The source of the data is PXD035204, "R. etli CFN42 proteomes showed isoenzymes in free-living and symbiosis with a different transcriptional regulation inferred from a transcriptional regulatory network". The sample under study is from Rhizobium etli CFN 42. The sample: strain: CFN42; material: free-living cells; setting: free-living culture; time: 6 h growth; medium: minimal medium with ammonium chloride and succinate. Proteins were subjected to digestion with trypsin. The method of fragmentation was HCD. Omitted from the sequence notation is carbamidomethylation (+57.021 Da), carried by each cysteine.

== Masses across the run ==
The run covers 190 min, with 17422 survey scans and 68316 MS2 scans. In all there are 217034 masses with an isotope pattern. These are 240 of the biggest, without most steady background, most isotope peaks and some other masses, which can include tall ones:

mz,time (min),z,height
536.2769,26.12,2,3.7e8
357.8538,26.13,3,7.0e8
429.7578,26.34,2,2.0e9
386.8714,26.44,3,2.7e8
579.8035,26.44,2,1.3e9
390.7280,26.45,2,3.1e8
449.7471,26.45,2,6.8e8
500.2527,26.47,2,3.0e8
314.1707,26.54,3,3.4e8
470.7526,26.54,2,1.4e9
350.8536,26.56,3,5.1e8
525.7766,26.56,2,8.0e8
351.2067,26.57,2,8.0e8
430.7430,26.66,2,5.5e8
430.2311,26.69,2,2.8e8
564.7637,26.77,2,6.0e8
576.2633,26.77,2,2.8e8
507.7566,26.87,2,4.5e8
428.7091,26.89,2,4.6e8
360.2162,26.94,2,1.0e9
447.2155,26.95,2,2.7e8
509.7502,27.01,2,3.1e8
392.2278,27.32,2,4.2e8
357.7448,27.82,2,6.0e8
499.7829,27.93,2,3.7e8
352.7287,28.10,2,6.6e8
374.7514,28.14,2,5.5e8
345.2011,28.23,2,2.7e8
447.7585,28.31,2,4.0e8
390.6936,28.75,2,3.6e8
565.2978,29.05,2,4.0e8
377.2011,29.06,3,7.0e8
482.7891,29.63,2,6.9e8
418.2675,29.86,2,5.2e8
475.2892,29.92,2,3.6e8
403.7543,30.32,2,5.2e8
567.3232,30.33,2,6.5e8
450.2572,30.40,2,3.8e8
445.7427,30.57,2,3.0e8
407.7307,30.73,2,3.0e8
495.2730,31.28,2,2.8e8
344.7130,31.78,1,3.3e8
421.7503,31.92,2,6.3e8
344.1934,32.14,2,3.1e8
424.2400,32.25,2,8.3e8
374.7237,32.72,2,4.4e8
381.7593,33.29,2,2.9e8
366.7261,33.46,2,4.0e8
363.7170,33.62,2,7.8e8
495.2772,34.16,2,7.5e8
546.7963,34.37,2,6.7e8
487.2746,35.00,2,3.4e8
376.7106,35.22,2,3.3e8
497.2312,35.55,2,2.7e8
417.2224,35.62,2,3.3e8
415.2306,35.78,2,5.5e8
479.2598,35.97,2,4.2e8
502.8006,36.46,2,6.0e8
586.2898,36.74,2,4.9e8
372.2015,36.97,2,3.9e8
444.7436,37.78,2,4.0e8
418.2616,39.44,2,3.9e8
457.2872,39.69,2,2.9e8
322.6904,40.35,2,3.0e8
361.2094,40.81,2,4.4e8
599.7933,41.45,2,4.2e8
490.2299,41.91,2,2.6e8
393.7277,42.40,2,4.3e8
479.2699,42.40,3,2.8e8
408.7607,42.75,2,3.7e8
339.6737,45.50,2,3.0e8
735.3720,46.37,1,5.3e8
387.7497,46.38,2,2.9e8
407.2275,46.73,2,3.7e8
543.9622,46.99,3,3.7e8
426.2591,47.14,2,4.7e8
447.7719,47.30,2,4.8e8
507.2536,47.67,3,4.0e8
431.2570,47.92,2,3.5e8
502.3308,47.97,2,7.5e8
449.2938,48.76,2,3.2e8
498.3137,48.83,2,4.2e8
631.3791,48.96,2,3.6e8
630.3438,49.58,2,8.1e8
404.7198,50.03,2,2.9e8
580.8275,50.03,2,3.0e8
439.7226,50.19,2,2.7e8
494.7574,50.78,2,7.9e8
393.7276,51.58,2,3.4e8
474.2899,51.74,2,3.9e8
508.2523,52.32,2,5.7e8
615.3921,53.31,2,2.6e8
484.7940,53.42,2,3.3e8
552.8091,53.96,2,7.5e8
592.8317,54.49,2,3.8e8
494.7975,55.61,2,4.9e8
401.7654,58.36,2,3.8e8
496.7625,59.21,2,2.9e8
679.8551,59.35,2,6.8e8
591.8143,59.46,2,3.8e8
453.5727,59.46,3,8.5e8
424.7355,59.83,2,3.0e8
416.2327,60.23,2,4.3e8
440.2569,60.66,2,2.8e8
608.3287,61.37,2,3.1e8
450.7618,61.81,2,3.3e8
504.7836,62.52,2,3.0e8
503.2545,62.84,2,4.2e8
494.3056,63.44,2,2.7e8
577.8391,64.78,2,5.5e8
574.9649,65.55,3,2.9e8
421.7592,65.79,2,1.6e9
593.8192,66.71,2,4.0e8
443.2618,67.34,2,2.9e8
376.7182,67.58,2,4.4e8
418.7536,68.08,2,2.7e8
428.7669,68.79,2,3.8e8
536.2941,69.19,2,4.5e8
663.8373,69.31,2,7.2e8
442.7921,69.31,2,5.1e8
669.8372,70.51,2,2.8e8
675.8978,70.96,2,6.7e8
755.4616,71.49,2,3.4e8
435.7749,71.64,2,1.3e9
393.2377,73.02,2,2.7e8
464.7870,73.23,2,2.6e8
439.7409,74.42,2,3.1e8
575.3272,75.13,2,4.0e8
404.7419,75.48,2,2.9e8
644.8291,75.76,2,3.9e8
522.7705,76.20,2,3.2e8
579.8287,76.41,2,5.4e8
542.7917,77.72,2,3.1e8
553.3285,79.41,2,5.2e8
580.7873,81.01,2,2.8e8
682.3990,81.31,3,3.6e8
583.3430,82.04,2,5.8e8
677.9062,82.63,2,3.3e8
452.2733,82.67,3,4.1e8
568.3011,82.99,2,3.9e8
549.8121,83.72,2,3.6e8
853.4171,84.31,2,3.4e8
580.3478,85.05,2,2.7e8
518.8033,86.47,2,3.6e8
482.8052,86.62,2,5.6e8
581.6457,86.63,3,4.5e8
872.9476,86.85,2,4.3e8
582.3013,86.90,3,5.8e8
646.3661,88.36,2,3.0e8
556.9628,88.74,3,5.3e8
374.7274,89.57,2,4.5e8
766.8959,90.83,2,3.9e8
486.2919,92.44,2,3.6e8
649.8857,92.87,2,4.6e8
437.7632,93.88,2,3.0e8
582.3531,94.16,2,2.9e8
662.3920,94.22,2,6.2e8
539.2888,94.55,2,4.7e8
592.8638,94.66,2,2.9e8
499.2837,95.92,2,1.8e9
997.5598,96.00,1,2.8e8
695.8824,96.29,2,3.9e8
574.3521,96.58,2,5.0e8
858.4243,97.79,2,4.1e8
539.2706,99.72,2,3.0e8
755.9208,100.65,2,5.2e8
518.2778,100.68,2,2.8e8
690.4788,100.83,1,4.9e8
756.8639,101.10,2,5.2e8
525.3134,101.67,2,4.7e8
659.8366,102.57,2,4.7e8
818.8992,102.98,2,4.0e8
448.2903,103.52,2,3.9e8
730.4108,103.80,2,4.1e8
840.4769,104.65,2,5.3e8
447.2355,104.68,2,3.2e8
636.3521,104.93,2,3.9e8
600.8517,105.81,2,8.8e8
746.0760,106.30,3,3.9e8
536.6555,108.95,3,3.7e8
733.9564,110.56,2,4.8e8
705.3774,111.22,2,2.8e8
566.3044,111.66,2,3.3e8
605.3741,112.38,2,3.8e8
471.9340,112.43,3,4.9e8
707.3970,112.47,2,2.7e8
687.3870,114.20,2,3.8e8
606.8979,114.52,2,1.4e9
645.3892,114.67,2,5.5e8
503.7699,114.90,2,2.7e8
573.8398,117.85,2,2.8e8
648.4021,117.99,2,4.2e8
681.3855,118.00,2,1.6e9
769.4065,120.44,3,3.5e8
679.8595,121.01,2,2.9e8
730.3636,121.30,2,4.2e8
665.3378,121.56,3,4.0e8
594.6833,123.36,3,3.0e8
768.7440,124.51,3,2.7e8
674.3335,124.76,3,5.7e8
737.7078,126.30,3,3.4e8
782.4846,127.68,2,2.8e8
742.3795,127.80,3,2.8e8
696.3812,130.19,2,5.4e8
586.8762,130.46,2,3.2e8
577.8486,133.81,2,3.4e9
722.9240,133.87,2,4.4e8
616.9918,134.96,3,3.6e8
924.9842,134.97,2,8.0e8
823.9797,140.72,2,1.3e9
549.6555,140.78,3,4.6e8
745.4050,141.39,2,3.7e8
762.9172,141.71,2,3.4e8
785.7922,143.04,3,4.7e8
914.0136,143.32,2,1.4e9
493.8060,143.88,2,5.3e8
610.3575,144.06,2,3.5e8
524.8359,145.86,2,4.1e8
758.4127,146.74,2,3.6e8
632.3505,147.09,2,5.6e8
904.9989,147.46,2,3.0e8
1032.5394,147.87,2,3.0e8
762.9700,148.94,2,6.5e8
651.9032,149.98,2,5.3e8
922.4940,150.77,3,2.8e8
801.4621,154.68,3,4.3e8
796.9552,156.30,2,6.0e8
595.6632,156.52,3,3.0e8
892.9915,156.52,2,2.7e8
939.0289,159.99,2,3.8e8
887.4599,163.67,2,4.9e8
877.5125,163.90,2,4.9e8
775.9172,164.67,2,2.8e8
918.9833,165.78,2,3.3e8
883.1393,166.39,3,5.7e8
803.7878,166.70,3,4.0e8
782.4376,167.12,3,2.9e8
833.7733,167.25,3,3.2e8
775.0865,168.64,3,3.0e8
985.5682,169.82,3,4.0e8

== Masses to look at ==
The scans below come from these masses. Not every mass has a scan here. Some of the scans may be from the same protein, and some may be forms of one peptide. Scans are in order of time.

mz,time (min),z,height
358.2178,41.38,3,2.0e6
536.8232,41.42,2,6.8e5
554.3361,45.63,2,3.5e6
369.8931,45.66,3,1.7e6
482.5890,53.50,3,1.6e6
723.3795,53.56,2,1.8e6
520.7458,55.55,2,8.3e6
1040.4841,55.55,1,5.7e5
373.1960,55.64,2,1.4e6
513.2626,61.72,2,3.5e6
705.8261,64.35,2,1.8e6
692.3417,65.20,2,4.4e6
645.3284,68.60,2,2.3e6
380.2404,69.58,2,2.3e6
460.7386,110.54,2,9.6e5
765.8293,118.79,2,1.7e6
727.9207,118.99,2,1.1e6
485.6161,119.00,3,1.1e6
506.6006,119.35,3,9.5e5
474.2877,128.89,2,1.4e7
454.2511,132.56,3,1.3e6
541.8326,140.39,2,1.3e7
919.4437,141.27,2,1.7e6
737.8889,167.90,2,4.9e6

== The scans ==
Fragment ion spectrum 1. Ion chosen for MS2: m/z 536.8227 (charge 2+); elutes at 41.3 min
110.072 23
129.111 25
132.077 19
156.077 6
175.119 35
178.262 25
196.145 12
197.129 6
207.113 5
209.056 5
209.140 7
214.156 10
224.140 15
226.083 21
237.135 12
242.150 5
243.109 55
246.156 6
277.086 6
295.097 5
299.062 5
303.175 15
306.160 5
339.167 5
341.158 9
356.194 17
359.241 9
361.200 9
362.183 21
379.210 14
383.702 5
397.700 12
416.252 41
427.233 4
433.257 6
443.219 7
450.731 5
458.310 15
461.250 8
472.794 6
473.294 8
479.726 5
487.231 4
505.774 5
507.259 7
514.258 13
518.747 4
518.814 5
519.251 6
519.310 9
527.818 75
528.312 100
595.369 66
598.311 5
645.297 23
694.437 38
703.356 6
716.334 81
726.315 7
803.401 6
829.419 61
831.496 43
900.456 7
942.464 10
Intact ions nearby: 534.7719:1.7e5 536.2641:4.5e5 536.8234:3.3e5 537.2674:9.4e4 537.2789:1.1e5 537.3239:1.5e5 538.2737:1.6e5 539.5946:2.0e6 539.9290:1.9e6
Labelled peaks: 175.119: y1 +R; 246.156: y2 +A; 359.241: y3 +I; 458.310: y4 +V; 595.369: y5 +H; 694.437: y6 +V; 831.496: y7 +H; 416.252: y7++; 472.794: y8++ +L; 242.150: b2 +QL; 379.210: b3 +H; 224.140: b2-H2O; 361.200: b3-H2O; 362.183: b3-NH3; 461.250: b4-NH3; 598.311: b5-NH3; 214.156: a2; 527.818: p-H2O++; 528.312: p-NH3++; 209.140: int. HV-CO; 237.135: int. HV; 110.072: immonium H
Suggested sequence: QLHVHVIAR [99%]
Probably mixed in: NQIAMAHMR [z=2] - 243.109: b2; 306.160: y2; 356.194: b3; 427.233: b4; 443.219: y3; 514.258: y4; 645.297: y5; 716.334: y6; 829.419: y7

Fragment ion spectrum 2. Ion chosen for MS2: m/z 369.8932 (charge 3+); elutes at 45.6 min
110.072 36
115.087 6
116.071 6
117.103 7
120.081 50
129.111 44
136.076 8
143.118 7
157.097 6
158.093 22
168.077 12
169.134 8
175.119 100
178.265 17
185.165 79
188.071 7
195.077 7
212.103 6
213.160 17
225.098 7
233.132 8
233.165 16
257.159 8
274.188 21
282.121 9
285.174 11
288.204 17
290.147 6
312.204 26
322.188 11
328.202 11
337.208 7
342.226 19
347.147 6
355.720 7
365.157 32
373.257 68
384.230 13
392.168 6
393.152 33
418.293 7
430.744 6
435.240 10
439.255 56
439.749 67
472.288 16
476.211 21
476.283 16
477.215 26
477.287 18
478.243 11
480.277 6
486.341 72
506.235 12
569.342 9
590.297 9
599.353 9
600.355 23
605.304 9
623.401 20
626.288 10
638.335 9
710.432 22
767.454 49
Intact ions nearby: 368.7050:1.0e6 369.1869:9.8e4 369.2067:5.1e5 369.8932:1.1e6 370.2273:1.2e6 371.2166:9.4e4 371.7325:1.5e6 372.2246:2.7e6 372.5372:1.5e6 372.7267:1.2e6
Labelled peaks: 175.119: y1 +R; 274.188: y2 +V; 373.257: y3 +V; 486.341: y4 +I; 623.401: y5 +H; 312.204: y5++; 710.432: y6 +S; 355.720: y6++; 767.454: y7 +G; 384.230: y7++; 213.160: b2 +LV; 158.093: y1-NH3; 257.159: y2-NH3; 439.255: y8-H2O++; 439.749: y8-NH3++; 605.304: b6-NH3; 185.165: a2; 225.098: int. SH; 282.121: int. GSH; 110.072: immonium H
Suggested sequence: LVQGSHIVVR [99%]

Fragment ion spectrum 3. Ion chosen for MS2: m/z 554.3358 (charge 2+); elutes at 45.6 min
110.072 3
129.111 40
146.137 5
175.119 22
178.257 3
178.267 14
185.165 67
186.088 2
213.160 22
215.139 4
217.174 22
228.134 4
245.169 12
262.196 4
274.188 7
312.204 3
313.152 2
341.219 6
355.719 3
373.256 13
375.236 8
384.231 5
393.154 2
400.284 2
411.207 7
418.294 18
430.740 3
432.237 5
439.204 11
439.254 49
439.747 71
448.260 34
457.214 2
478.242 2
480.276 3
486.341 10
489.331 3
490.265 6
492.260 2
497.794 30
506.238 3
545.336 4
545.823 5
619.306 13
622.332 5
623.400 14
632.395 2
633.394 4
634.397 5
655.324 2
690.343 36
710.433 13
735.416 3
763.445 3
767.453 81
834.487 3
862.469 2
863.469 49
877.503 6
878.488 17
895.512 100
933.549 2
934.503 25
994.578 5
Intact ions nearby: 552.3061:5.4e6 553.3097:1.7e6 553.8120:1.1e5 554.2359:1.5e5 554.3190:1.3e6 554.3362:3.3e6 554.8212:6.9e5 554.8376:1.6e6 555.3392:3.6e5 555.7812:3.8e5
Same neutral mass as scan 2, in a different charge state and at about the same time. The peaks in common include that scan's y3, y4, y5, y5++, y6, y6++, y7 and y7++.
Labelled peaks: 175.119: y1 +R; 274.188: y2 +V; 373.256: y3 +V; 486.341: y4 +I; 623.400: y5 +H; 312.204: y5++; 710.433: y6 +S; 355.719: y6++; 767.453: y7 +G; 384.231: y7++; 895.512: y8 +Q; 448.260: y8++; 994.578: y9 +V; 497.794: y9++; 213.160: b2 +LV; 341.219: b3 +Q; 622.332: b6 +GSH; 735.416: b7 +I; 834.487: b8 +V; 933.549: b9 +V; 877.503: y8-H2O; 878.488: y8-NH3; 439.254: y8-H2O++; 439.747: y8-NH3++; 185.165: a2; 545.336: p-H2O++; 545.823: p-NH3++; 186.088: int. QG; 228.134: int. VQ; 110.072: immonium H
Suggested sequence: LVQGSHIVVR [99%]

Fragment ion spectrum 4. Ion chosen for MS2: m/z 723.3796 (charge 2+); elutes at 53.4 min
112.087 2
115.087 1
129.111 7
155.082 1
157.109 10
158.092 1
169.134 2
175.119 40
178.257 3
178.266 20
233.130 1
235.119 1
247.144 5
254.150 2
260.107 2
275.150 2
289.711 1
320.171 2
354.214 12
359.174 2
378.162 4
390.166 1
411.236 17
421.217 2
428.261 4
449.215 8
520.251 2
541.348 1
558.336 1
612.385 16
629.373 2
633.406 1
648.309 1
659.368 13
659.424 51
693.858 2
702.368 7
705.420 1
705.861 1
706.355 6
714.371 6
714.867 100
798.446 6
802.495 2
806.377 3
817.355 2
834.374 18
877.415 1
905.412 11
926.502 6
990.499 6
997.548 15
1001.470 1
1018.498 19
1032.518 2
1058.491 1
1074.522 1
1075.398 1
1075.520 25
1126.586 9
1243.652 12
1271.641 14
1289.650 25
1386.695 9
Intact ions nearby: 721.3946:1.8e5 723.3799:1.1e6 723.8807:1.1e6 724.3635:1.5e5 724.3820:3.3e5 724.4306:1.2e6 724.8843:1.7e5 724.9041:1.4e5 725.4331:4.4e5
Labelled peaks: 175.119: y1 +R; 428.261: y4 +GPV; 541.348: y5 +L; 612.385: y6 +A; 798.446: y8 +GE; 926.502: y9 +Q; 997.548: y10 +A; 1126.586: y11 +E; 1289.650: y12 +Y; 320.171: b2 +RY; 449.215: b3 +E; 520.251: b4 +A; 648.309: b5 +Q; 834.374: b7 +GE; 905.412: b8 +A; 1018.498: b9 +L; 1075.520: b10 +G; 1271.641: b12 +PV; 157.109: y1-H2O; 158.092: y1-NH3; 354.214: y3-NH3; 411.236: y4-NH3; 817.355: b7-NH3; 1001.470: b9-NH3; 1058.491: b10-NH3; 421.217: a3; 806.377: a7; 877.415: a8; 990.499: a9; 1243.652: a12; 714.371: p-H2O++; 714.867: p-NH3++; 155.082: int. GP; 254.150: int. GPV; 112.087: immonium R-NH3
Suggested sequence: RYEAQGEALGPVR [99%]

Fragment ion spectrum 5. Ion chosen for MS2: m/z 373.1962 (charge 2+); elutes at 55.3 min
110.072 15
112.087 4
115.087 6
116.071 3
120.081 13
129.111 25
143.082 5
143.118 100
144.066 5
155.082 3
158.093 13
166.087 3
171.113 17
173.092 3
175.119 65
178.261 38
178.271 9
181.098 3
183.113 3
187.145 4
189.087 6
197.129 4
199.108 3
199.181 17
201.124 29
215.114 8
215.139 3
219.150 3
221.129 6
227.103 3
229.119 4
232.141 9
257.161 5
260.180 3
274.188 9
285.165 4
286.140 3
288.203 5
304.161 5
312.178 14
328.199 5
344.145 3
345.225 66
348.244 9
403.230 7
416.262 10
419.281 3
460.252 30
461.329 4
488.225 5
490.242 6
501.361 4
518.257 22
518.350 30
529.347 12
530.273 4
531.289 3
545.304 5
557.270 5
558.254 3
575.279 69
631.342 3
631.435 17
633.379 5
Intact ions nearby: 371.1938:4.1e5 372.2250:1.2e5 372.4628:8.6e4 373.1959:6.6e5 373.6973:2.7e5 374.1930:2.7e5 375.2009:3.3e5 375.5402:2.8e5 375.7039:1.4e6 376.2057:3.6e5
Labelled peaks: 175.119: y1 +R; 232.141: y2 +G; 345.225: y3 +L; 460.252: y4 +D; 575.279: y5 +D; 171.113: b2 +GL; 286.140: b3 +D; 158.093: y1-NH3; 215.114: y2-NH3; 328.199: y3-NH3; 557.270: y5-H2O; 558.254: y5-NH3; 143.118: a2; 201.124: int. LD-CO; 229.119: int. LD; 344.145: int. LDD; 112.087: immonium R-NH3
Suggested sequence: GLDDLGR [98%]

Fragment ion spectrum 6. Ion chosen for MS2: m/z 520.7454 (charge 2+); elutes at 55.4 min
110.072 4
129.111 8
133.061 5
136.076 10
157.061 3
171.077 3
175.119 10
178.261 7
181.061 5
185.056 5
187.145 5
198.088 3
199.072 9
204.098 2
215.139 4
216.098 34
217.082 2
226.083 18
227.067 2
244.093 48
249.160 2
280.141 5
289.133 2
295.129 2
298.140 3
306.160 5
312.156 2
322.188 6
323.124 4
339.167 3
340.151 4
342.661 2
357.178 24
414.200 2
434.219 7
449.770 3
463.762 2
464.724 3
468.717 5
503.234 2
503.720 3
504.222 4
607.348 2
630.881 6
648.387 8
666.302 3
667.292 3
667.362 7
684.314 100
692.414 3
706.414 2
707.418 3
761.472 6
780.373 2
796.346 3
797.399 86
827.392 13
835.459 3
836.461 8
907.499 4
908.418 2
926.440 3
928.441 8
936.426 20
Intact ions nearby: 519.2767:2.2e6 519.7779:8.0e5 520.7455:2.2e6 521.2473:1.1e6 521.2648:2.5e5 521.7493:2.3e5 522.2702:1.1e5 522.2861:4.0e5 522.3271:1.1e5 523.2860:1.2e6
Labelled peaks: 175.119: y1 +R; 306.160: y2 +M; 434.219: y3 +Q; 684.314: y5 +YS; 342.661: y5++; 797.399: y6 +L; 926.440: y7 +E; 244.093: b2 +NE; 357.178: b3 +L; 289.133: y2-NH3; 504.222: y4-NH3; 666.302: y5-H2O; 667.292: y5-NH3; 780.373: y6-NH3; 226.083: b2-H2O; 227.067: b2-NH3; 339.167: b3-H2O; 340.151: b3-NH3; 216.098: a2; 136.076: immonium Y
Suggested sequence: NELYSQMR [99%]

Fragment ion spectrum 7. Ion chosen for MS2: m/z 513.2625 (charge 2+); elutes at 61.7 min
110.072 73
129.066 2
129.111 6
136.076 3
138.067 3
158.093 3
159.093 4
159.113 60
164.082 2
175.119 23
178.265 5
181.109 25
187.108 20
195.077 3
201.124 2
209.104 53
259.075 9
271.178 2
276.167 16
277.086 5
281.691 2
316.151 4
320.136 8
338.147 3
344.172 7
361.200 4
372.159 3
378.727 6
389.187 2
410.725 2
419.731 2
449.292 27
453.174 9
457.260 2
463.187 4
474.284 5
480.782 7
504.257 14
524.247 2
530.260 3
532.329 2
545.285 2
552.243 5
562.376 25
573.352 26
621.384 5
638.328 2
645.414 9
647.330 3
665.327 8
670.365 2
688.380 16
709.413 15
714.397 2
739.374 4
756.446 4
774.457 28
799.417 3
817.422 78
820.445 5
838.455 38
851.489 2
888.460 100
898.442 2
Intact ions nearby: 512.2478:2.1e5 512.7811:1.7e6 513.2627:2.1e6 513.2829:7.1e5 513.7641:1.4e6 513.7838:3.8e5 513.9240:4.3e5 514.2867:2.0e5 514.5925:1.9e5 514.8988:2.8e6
Labelled peaks: 175.119: y1 +R; 361.200: y2 +W; 474.284: y3 +L; 573.352: y4 +V; 688.380: y5 +D; 817.422: y6 +E; 888.460: y7 +A; 209.104: b2 +HA; 338.147: b3 +E; 453.174: b4 +D; 552.243: b5 +V; 665.327: b6 +L; 158.093: y1-NH3; 344.172: y2-NH3; 457.260: y3-NH3; 670.365: y5-H2O; 799.417: y6-H2O; 320.136: b3-H2O; 181.109: a2; 524.247: a5; 504.257: p-H2O++; 110.072: immonium H; 159.093: immonium W
Suggested sequence: HAEDVLWR [99%]

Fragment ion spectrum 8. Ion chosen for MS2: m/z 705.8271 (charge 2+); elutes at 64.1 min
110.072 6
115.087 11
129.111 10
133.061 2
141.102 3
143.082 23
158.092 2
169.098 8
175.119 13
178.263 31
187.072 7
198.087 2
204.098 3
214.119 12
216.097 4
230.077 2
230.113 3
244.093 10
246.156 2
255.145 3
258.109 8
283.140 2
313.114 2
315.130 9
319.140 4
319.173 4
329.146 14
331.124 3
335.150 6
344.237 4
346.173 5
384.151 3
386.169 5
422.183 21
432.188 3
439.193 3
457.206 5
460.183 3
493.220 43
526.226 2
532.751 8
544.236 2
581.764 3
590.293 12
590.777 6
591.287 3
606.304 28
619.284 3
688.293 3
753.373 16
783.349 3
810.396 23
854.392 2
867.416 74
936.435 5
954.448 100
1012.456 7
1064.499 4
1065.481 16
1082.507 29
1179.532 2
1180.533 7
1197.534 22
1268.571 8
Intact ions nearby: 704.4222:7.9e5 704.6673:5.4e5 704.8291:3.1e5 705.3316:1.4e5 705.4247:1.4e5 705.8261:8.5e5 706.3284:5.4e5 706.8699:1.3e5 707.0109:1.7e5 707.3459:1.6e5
Labelled peaks: 175.119: y1 +R; 335.150: y2 +C; 422.183: y3 +S; 493.220: y4 +A; 606.304: y5 +I; 753.373: y6 +F; 810.396: y7 +G; 867.416: y8 +G; 954.448: y9 +S; 1082.507: y10 +Q; 1197.534: y11 +D; 1268.571: y12 +A; 143.082: b2 +AA; 214.119: b3 +A; 329.146: b4 +D; 457.206: b5 +Q; 544.236: b6 +S; 158.092: y1-NH3; 936.435: y9-H2O; 1064.499: y10-H2O; 1065.481: y10-NH3; 532.751: y10-H2O++; 1179.532: y11-H2O; 439.193: b5-H2O; 526.226: b6-H2O; 115.087: a2; 187.072: int. AD; 198.087: int. QS-H2O; 216.097: int. QS; 244.093: int. DQ; 258.109: int. AAD; 313.114: int. DQS-H2O; 315.130: int. ADQ; 331.124: int. DQS; 386.169: int. AADQ
Suggested sequence: AAADQSGGFIASCR [99%]

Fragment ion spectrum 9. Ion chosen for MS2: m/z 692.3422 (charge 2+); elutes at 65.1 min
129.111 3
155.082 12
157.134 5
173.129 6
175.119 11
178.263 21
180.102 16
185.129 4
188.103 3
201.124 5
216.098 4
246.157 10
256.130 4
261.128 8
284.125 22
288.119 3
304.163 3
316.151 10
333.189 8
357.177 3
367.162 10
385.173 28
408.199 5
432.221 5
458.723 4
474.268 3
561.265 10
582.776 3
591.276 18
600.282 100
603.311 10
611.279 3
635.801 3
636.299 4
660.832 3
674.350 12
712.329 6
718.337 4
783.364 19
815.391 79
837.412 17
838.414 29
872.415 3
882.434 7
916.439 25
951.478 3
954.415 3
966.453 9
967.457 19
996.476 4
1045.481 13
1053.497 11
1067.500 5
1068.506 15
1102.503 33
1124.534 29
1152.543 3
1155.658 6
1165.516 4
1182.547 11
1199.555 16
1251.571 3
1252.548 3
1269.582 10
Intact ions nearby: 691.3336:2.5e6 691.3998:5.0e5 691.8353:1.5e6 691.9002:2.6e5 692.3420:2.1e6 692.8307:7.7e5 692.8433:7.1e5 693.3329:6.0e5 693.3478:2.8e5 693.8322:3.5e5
Labelled peaks: 175.119: y1 +R; 246.157: y2 +A; 474.268: y4 +VE; 603.311: y5 +E; 718.337: y6 +D; 815.391: y7 +P; 408.199: y7++; 916.439: y8 +T; 458.723: y8++; 1045.481: y9 +E; 1102.503: y10 +G; 1199.555: y11 +P; 600.282: y11++; 635.801: y12++ +A; 185.129: b2 +LA; 591.276: y11-H2O++; 157.134: a2; 155.082: int. PG; 284.125: int. PGE; 288.119: int. GET; 385.173: int. PGET; 636.299: y12++ isotope
Suggested sequence: LAPGETPDEVEAR [99%]
Probably mixed in: IM[Oxidation]AGNVATYDGTR [z=2] - 261.128: b2; 333.189: y3; 611.279: y5; 712.329: y6; 783.364: y7; 882.434: y8; 996.476: y9; 1053.497: y10; 1124.534: y11

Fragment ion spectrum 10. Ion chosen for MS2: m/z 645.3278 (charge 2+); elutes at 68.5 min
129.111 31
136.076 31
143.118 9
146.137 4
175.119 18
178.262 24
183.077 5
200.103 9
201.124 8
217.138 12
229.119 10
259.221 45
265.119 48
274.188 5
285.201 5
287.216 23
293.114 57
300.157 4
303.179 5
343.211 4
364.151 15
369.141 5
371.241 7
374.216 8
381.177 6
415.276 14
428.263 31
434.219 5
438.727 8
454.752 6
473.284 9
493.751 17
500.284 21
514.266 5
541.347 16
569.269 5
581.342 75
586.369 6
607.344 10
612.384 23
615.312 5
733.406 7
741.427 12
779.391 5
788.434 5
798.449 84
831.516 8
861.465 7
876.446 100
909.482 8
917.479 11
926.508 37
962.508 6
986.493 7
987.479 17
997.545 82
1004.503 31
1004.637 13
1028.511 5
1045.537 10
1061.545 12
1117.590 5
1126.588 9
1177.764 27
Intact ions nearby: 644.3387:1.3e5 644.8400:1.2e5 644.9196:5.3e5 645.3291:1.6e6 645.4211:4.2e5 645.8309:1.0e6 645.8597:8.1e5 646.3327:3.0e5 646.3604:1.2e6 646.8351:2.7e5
Compared with scan 4, the neutral mass is about 156.10 Da lighter. Recurring here: scan 4's y1, y4, y5, y6, y8, y9, y10 and y11. Moved by the same mass: that scan's b3 to 293.114 (b2 here), b4 to 364.151 (b3 here).
Labelled peaks: 175.119: y1 +R; 274.188: y2 +V; 371.241: y3 +P; 428.263: y4 +G; 541.347: y5 +L; 612.384: y6 +A; 741.427: y7 +E; 798.449: y8 +G; 926.508: y9 +Q; 997.545: y10 +A; 1126.588: y11 +E; 293.114: b2 +YE; 364.151: b3 +A; 909.482: y9-NH3; 454.752: y9-H2O++; 265.119: a2; 200.103: int. AQ; 136.076: immonium Y
Suggested sequence: YEAQGEALGPVR [99%]

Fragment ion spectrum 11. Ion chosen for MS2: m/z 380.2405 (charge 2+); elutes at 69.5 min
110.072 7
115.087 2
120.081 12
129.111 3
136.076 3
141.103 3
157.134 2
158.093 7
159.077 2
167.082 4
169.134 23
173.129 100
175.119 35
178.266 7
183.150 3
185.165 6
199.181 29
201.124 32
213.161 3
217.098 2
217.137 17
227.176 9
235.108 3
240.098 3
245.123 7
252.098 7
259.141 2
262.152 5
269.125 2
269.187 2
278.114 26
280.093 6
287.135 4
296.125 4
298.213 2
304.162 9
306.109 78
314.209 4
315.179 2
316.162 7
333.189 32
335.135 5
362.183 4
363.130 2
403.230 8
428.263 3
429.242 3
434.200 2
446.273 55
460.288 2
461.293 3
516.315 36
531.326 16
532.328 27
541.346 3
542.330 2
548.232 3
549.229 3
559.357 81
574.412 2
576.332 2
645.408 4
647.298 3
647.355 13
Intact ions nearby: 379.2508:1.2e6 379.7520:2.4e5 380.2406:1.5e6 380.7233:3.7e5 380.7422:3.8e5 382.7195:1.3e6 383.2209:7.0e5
Labelled peaks: 175.119: y1 +R; 262.152: y2 +S; 333.189: y3 +A; 446.273: y4 +L; 559.357: y5 +L; 201.124: b2 +SL; 314.209: b3 +L; 158.093: y1-NH3; 245.123: y2-NH3; 315.179: y3-H2O; 316.162: y3-NH3; 428.263: y4-H2O; 429.242: y4-NH3; 541.346: y5-H2O; 542.330: y5-NH3; 173.129: a2; 159.077: int. AS; 199.181: int. LL-CO; 227.176: int. LL; 298.213: int. LLA
Suggested sequence: SLLLASR [99%]

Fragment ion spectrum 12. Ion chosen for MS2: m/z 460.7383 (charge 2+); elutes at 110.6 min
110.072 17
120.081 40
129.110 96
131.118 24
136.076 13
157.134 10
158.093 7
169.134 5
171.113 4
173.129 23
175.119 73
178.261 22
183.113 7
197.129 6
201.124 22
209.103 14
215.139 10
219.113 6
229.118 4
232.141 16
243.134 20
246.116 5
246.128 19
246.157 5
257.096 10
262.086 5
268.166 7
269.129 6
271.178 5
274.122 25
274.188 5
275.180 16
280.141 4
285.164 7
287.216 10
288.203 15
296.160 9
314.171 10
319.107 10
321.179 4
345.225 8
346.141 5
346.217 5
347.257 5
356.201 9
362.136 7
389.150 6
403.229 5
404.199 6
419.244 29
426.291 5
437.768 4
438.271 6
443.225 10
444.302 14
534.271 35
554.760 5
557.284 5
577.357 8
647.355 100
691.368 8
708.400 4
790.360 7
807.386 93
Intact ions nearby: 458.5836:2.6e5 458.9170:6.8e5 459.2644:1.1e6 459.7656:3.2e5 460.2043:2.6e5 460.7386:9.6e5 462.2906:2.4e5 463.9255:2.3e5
Labelled peaks: 175.119: y1 +R; 288.203: y2 +L; 419.244: y3 +M; 534.271: y4 +D; 647.355: y5 +L; 807.386: y6 +C; 404.199: y6++; 274.122: b2 +IC; 158.093: y1-NH3; 271.178: y2-NH3; 790.360: y6-NH3; 246.128: a2; 201.124: int. LD-CO; 229.118: int. LD; 389.150: int. CLD
Suggested sequence: ICLDMLR [99%]

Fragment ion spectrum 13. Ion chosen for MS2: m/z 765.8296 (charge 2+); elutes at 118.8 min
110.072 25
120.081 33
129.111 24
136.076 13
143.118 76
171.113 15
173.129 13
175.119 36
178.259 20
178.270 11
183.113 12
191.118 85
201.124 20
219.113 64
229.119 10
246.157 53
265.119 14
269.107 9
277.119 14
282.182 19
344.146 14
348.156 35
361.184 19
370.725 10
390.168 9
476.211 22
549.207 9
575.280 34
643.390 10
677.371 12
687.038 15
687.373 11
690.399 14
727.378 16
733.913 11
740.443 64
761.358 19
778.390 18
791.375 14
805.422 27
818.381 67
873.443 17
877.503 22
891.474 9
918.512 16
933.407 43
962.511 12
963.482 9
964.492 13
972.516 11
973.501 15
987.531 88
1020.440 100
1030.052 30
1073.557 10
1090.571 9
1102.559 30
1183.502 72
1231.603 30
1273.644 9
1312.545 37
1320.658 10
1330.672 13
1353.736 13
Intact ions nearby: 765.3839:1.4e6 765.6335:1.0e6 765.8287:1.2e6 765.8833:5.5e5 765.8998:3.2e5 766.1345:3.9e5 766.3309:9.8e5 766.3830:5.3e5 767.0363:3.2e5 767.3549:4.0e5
Labelled peaks: 175.119: y1 +R; 246.157: y2 +A; 361.184: y3 +D; 476.211: y4 +D; 575.280: y5 +V; 761.358: y6 +W; 818.381: y7 +G; 933.407: y8 +D; 1020.440: y9 +S; 1183.502: y10 +Y; 1312.545: y11 +E; 219.113: b2 +AF; 348.156: b3 +E; 191.118: a2; 277.119: int. FE; 120.081: immonium F; 136.076: immonium Y
Suggested sequence: AFEYSDGWVDDAR [99%]

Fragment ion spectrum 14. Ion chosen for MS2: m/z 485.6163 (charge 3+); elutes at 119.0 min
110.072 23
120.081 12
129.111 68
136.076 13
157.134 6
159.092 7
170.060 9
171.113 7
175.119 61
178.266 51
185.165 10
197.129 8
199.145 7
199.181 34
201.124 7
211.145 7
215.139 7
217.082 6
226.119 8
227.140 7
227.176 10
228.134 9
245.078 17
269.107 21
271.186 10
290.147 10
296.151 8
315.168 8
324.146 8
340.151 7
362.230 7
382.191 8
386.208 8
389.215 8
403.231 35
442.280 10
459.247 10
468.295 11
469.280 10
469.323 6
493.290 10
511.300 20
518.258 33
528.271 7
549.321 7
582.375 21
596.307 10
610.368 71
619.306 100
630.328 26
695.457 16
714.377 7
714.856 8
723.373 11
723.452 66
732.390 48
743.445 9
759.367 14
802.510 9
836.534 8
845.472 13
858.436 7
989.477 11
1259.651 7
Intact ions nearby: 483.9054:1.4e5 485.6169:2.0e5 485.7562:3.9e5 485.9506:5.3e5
Labelled peaks: 175.119: y1 +R; 290.147: y2 +D; 403.231: y3 +I; 518.258: y4 +D; 619.306: y5 +T; 732.390: y6 +I; 845.472: y7 +L; 511.300: b5; 610.368: b6 +V; 723.452: b7 +L; 362.230: b7++; 836.534: b8 +I; 386.208: y3-NH3; 714.377: y6-H2O; 493.290: b5-H2O; 582.375: a6; 695.457: a7; 197.129: int. IT-H2O; 199.181: int. LI-CO; 201.124: int. LS; 211.145: int. PL; 215.139: int. IT; 217.082: int. TD; 227.176: int. LI
Suggested sequence: GRPLSVLITDIDR [99%]

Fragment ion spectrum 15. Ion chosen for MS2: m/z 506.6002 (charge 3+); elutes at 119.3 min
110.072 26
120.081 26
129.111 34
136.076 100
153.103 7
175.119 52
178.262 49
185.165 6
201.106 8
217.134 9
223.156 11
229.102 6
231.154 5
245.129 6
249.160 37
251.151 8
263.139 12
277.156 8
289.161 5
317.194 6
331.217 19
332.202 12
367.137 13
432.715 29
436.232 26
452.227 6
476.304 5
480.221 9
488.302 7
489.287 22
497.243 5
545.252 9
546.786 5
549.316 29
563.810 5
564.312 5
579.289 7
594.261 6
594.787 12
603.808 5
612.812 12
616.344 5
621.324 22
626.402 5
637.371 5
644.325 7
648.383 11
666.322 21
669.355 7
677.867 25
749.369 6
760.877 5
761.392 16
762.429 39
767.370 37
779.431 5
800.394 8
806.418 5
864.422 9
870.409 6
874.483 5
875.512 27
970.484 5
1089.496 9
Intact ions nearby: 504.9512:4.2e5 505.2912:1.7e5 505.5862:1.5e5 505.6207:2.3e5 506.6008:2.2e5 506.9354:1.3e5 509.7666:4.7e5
Labelled peaks: 175.119: y1 +R; 289.161: y2 +N; 436.232: y3 +F; 549.316: y4 +L; 648.383: y5 +V; 762.429: y6 +N; 875.512: y7 +L; 563.810: y9++ +NH; 621.324: y10++ +D; 677.867: y11++ +L; 277.156: b2 +YL; 870.409: b7; 612.812: y10-NH3++; 669.355: y11-NH3++; 249.160: a2; 223.156: int. HL-CO; 251.151: int. HL; 367.137: int. DNH; 480.221: int. LDNH; 110.072: immonium H; 120.081: immonium F; 136.076: immonium Y; 564.312: y9++ isotope
Suggested sequence: YLDNHLNVLFNR [99%]

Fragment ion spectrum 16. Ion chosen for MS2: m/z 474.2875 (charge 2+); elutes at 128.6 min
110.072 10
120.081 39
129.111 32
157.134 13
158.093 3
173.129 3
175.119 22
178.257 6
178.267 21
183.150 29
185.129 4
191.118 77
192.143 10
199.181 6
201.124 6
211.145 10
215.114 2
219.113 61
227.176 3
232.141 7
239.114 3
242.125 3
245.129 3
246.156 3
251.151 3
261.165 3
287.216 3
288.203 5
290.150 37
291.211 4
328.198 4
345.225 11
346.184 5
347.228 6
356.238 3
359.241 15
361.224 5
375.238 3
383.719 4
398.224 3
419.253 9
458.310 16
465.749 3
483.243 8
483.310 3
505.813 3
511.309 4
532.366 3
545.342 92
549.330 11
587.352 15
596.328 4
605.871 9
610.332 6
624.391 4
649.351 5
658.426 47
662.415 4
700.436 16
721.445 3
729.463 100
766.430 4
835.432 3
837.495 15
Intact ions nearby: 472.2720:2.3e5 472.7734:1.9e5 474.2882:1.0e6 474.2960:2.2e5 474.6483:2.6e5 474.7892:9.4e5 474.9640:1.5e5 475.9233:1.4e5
Labelled peaks: 175.119: y1 +R; 232.141: y2 +G; 345.225: y3 +I; 458.310: y4 +L; 545.342: y5 +S; 658.426: y6 +I; 729.463: y7 +A; 219.113: b2 +AF; 290.150: b3 +A; 158.093: y1-NH3; 215.114: y2-NH3; 328.198: y3-NH3; 191.118: a2; 157.134: int. AI-CO; 173.129: int. IS-CO; 185.129: int. AI; 199.181: int. LI-CO; 201.124: int. IS; 227.176: int. LI; 120.081: immonium F
Suggested sequence: AFAISLIGR [99%]

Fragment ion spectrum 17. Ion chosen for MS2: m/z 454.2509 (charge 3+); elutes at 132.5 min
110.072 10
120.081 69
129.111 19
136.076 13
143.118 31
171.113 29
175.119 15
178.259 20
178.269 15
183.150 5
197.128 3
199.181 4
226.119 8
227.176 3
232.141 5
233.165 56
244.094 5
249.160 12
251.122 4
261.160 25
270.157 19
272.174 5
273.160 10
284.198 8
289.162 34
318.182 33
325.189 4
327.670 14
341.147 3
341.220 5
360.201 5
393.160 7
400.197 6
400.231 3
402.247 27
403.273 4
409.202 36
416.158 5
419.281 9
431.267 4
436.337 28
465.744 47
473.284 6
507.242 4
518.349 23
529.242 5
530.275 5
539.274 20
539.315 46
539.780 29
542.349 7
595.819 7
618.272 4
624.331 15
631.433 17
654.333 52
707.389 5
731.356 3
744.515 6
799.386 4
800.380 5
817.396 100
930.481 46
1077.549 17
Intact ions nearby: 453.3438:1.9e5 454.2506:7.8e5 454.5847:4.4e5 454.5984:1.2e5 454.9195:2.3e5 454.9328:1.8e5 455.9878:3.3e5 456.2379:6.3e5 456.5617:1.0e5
Labelled peaks: 175.119: y1 +R; 232.141: y2 +G; 289.162: y3 +G; 402.247: y4 +L; 270.157: y5++ +H; 654.333: y6 +D; 327.670: y6++; 817.396: y7 +Y; 409.202: y7++; 930.481: y8 +L; 465.744: y8++; 1077.549: y9 +F; 539.274: y9++; 595.819: y10++ +L; 624.331: y11++ +G; 171.113: b2 +LG; 284.198: b3 +L; 431.267: b4 +F; 799.386: y7-H2O; 400.197: y7-H2O++; 530.275: y9-H2O++; 143.118: a2; 403.273: a4; 233.165: int. LF-CO; 261.160: int. LF; 318.182: int. GLF; 416.158: int. YDH; 529.242: int. LYDH; 110.072: immonium H; 120.081: immonium F; 136.076: immonium Y
Suggested sequence: LGLFLYDHLGGR [99%]

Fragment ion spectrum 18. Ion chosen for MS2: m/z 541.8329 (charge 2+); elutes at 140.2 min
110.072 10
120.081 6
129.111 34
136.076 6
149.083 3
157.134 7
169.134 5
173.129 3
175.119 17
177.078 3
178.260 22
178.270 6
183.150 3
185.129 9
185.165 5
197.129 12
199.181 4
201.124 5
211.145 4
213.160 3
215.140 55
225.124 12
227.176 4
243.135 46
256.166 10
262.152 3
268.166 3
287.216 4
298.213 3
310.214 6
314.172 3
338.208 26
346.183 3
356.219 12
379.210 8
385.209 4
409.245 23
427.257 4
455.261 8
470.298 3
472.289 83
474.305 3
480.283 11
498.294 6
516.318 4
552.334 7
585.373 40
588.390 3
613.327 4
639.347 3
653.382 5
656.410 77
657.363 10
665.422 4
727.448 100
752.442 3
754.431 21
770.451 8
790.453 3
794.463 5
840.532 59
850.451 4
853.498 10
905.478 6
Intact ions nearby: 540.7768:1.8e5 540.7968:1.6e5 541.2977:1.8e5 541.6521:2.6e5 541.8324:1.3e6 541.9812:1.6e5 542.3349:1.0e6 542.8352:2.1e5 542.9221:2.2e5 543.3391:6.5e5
Labelled peaks: 175.119: y1 +R; 472.289: y4 +PSL; 585.373: y5 +L; 656.410: y6 +A; 727.448: y7 +A; 840.532: y8 +L; 243.135: b2 +EL; 356.219: b3 +L; 427.257: b4 +A; 498.294: b5 +A; 455.261: y4-NH3; 225.124: b2-H2O; 338.208: b3-H2O; 409.245: b4-H2O; 480.283: b5-H2O; 215.140: a2; 470.298: a5; 157.134: int. LA-CO; 173.129: int. SL-CO; 183.150: int. LP-CO; 185.129: int. LA; 199.181: int. LL-CO; 201.124: int. SL; 211.145: int. LP; 227.176: int. LL; 256.166: int. LAA; 298.213: int. LLA
Suggested sequence: ELLAALPSLR [99%]

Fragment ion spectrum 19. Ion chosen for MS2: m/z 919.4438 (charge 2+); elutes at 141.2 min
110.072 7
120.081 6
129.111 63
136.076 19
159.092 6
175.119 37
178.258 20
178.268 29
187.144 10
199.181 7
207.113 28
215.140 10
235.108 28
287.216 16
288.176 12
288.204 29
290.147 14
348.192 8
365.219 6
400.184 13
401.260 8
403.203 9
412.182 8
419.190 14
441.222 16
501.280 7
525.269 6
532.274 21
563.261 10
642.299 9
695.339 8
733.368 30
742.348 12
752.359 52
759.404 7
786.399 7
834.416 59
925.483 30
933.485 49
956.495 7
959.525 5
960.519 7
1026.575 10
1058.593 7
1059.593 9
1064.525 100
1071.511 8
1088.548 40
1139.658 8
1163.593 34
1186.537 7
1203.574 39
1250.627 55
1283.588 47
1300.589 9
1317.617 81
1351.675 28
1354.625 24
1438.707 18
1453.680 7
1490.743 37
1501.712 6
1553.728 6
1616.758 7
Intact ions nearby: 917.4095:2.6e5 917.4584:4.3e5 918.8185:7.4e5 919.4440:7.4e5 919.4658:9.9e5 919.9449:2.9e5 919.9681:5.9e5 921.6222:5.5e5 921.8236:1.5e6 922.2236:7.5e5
Labelled peaks: 175.119: y1 +R; 288.204: y2 +L; 563.261: y4 +CD; 733.368: y6 +GL; 834.416: y7 +T; 933.485: y8 +V; 1064.525: y9 +M; 1163.593: y10 +V; 1250.627: y11 +S; 1351.675: y12 +T; 1438.707: y13 +S; 1553.728: y14 +D; 400.184: b4
Suggested sequence: LGNDSTSVMVTGLCDLR [99%]

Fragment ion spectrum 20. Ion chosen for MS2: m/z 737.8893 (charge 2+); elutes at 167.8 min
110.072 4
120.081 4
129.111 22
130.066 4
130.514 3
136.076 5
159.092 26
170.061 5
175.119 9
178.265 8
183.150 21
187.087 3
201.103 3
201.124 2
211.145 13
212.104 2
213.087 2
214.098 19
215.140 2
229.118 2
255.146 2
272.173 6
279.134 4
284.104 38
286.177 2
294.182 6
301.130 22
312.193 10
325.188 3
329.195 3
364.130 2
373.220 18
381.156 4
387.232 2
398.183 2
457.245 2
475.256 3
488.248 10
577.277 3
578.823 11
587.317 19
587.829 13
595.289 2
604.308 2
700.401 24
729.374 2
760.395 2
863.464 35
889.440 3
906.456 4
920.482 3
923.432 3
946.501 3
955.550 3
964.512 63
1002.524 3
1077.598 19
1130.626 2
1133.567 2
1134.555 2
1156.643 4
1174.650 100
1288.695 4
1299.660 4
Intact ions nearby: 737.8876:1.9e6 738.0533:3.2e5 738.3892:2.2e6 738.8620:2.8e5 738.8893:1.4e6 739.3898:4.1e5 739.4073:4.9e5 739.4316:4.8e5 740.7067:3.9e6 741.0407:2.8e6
Labelled peaks: 175.119: y1 +R; 272.173: y2 +P; 373.220: y3 +T; 488.248: y4 +D; 587.317: y5 +V; 700.401: y6 +L; 863.464: y7 +Y; 964.512: y8 +T; 1077.598: y9 +L; 1174.650: y10 +P; 587.829: y10++; 1288.695: y11 +N; 301.130: b2 +WN; 398.183: b3 +P; 255.146: y2-NH3; 946.501: y8-H2O; 1156.643: y10-H2O; 578.823: y10-H2O++; 284.104: b2-NH3; 381.156: b3-NH3; 595.289: b5-NH3; 729.374: p-NH3++; 183.150: int. PL-CO; 211.145: int. PL; 212.104: int. NP; 215.140: int. LT; 294.182: int. PLT-H2O; 312.193: int. PLT; 325.188: int. NPL; 475.256: int. PLTY; 136.076: immonium Y; 159.092: immonium W
Suggested sequence: WNPLTYLVDTPR [99%]

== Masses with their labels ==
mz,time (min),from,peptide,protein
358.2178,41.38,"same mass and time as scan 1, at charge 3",QLHVHVIAR,Hypothetical conserved protein (Q2KDY4)
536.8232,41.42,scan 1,QLHVHVIAR,Hypothetical conserved protein (Q2KDY4)
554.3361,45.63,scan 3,LVQGSHIVVR,glpD
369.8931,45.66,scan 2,LVQGSHIVVR,glpD
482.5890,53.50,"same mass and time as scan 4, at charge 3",RYEAQGEALGPVR,wzm
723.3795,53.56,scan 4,RYEAQGEALGPVR,wzm
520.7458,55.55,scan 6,NELYSQMR,rpoE4
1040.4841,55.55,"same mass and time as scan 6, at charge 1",NELYSQMR,rpoE4
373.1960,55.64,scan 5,GLDDLGR,glpD
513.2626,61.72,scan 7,HAEDVLWR,glpD
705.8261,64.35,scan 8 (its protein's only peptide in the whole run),AAADQSGGFIASCR,Hypothetical conserved protein (Q2KDB5) (rests on one peptide)
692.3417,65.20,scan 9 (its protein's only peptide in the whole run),LAPGETPDEVEAR,nth (rests on one peptide)
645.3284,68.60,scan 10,YEAQGEALGPVR,wzm
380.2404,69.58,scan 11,SLLLASR,wzm
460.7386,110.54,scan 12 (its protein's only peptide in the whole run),ICLDMLR,"Probable RNA polymerase sigma factor protein, ECF subfamily (Q2K0T5) (rests on one peptide)"
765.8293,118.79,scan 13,AFEYSDGWVDDAR,glpD
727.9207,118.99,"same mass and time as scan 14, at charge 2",GRPLSVLITDIDR,celR2
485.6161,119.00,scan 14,GRPLSVLITDIDR,celR2
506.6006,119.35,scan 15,YLDNHLNVLFNR,celR2
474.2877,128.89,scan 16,AFAISLIGR,rpoE4
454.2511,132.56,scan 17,LGLFLYDHLGGR,glpD
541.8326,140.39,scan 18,ELLAALPSLR,rpoE4
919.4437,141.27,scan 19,LGNDSTSVMVTGLCDLR,Hypothetical conserved protein (Q2KDY4)
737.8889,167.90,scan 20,WNPLTYLVDTPR,wzm

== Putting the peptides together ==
- Scans 1 and 19: 2 peptides of Hypothetical conserved protein (RHE_CH00127, Q2KDY4). These scans cover residues 10-26 and 90-98 of its 136 residues.
- Scans 2, 3, 5, 7, 13 and 17: 5 peptides of Glycerol-3-phosphate dehydrogenase (glpD, Q2K1U6). These scans cover residues 106-117, 144-156, 234-243, 441-447 and 469-476 of its 504 residues.
- Scans 4, 10, 11 and 20: 4 peptides of Transport permease protein (wzm, Q2KC69). These scans cover residues 16-35 and 236-247 of its 290 residues.
- Scans 6, 16 and 18: 3 peptides of RNA polymerase sigma factor (rpoE4, Q2K549). These scans cover residues 12-30 and 68-75 of its 185 residues.
- Scans 14 and 15: 2 peptides of diguanylate cyclase (celR2, Q2K9Q4). These scans cover residues 305-316 and 321-333 of its 457 residues.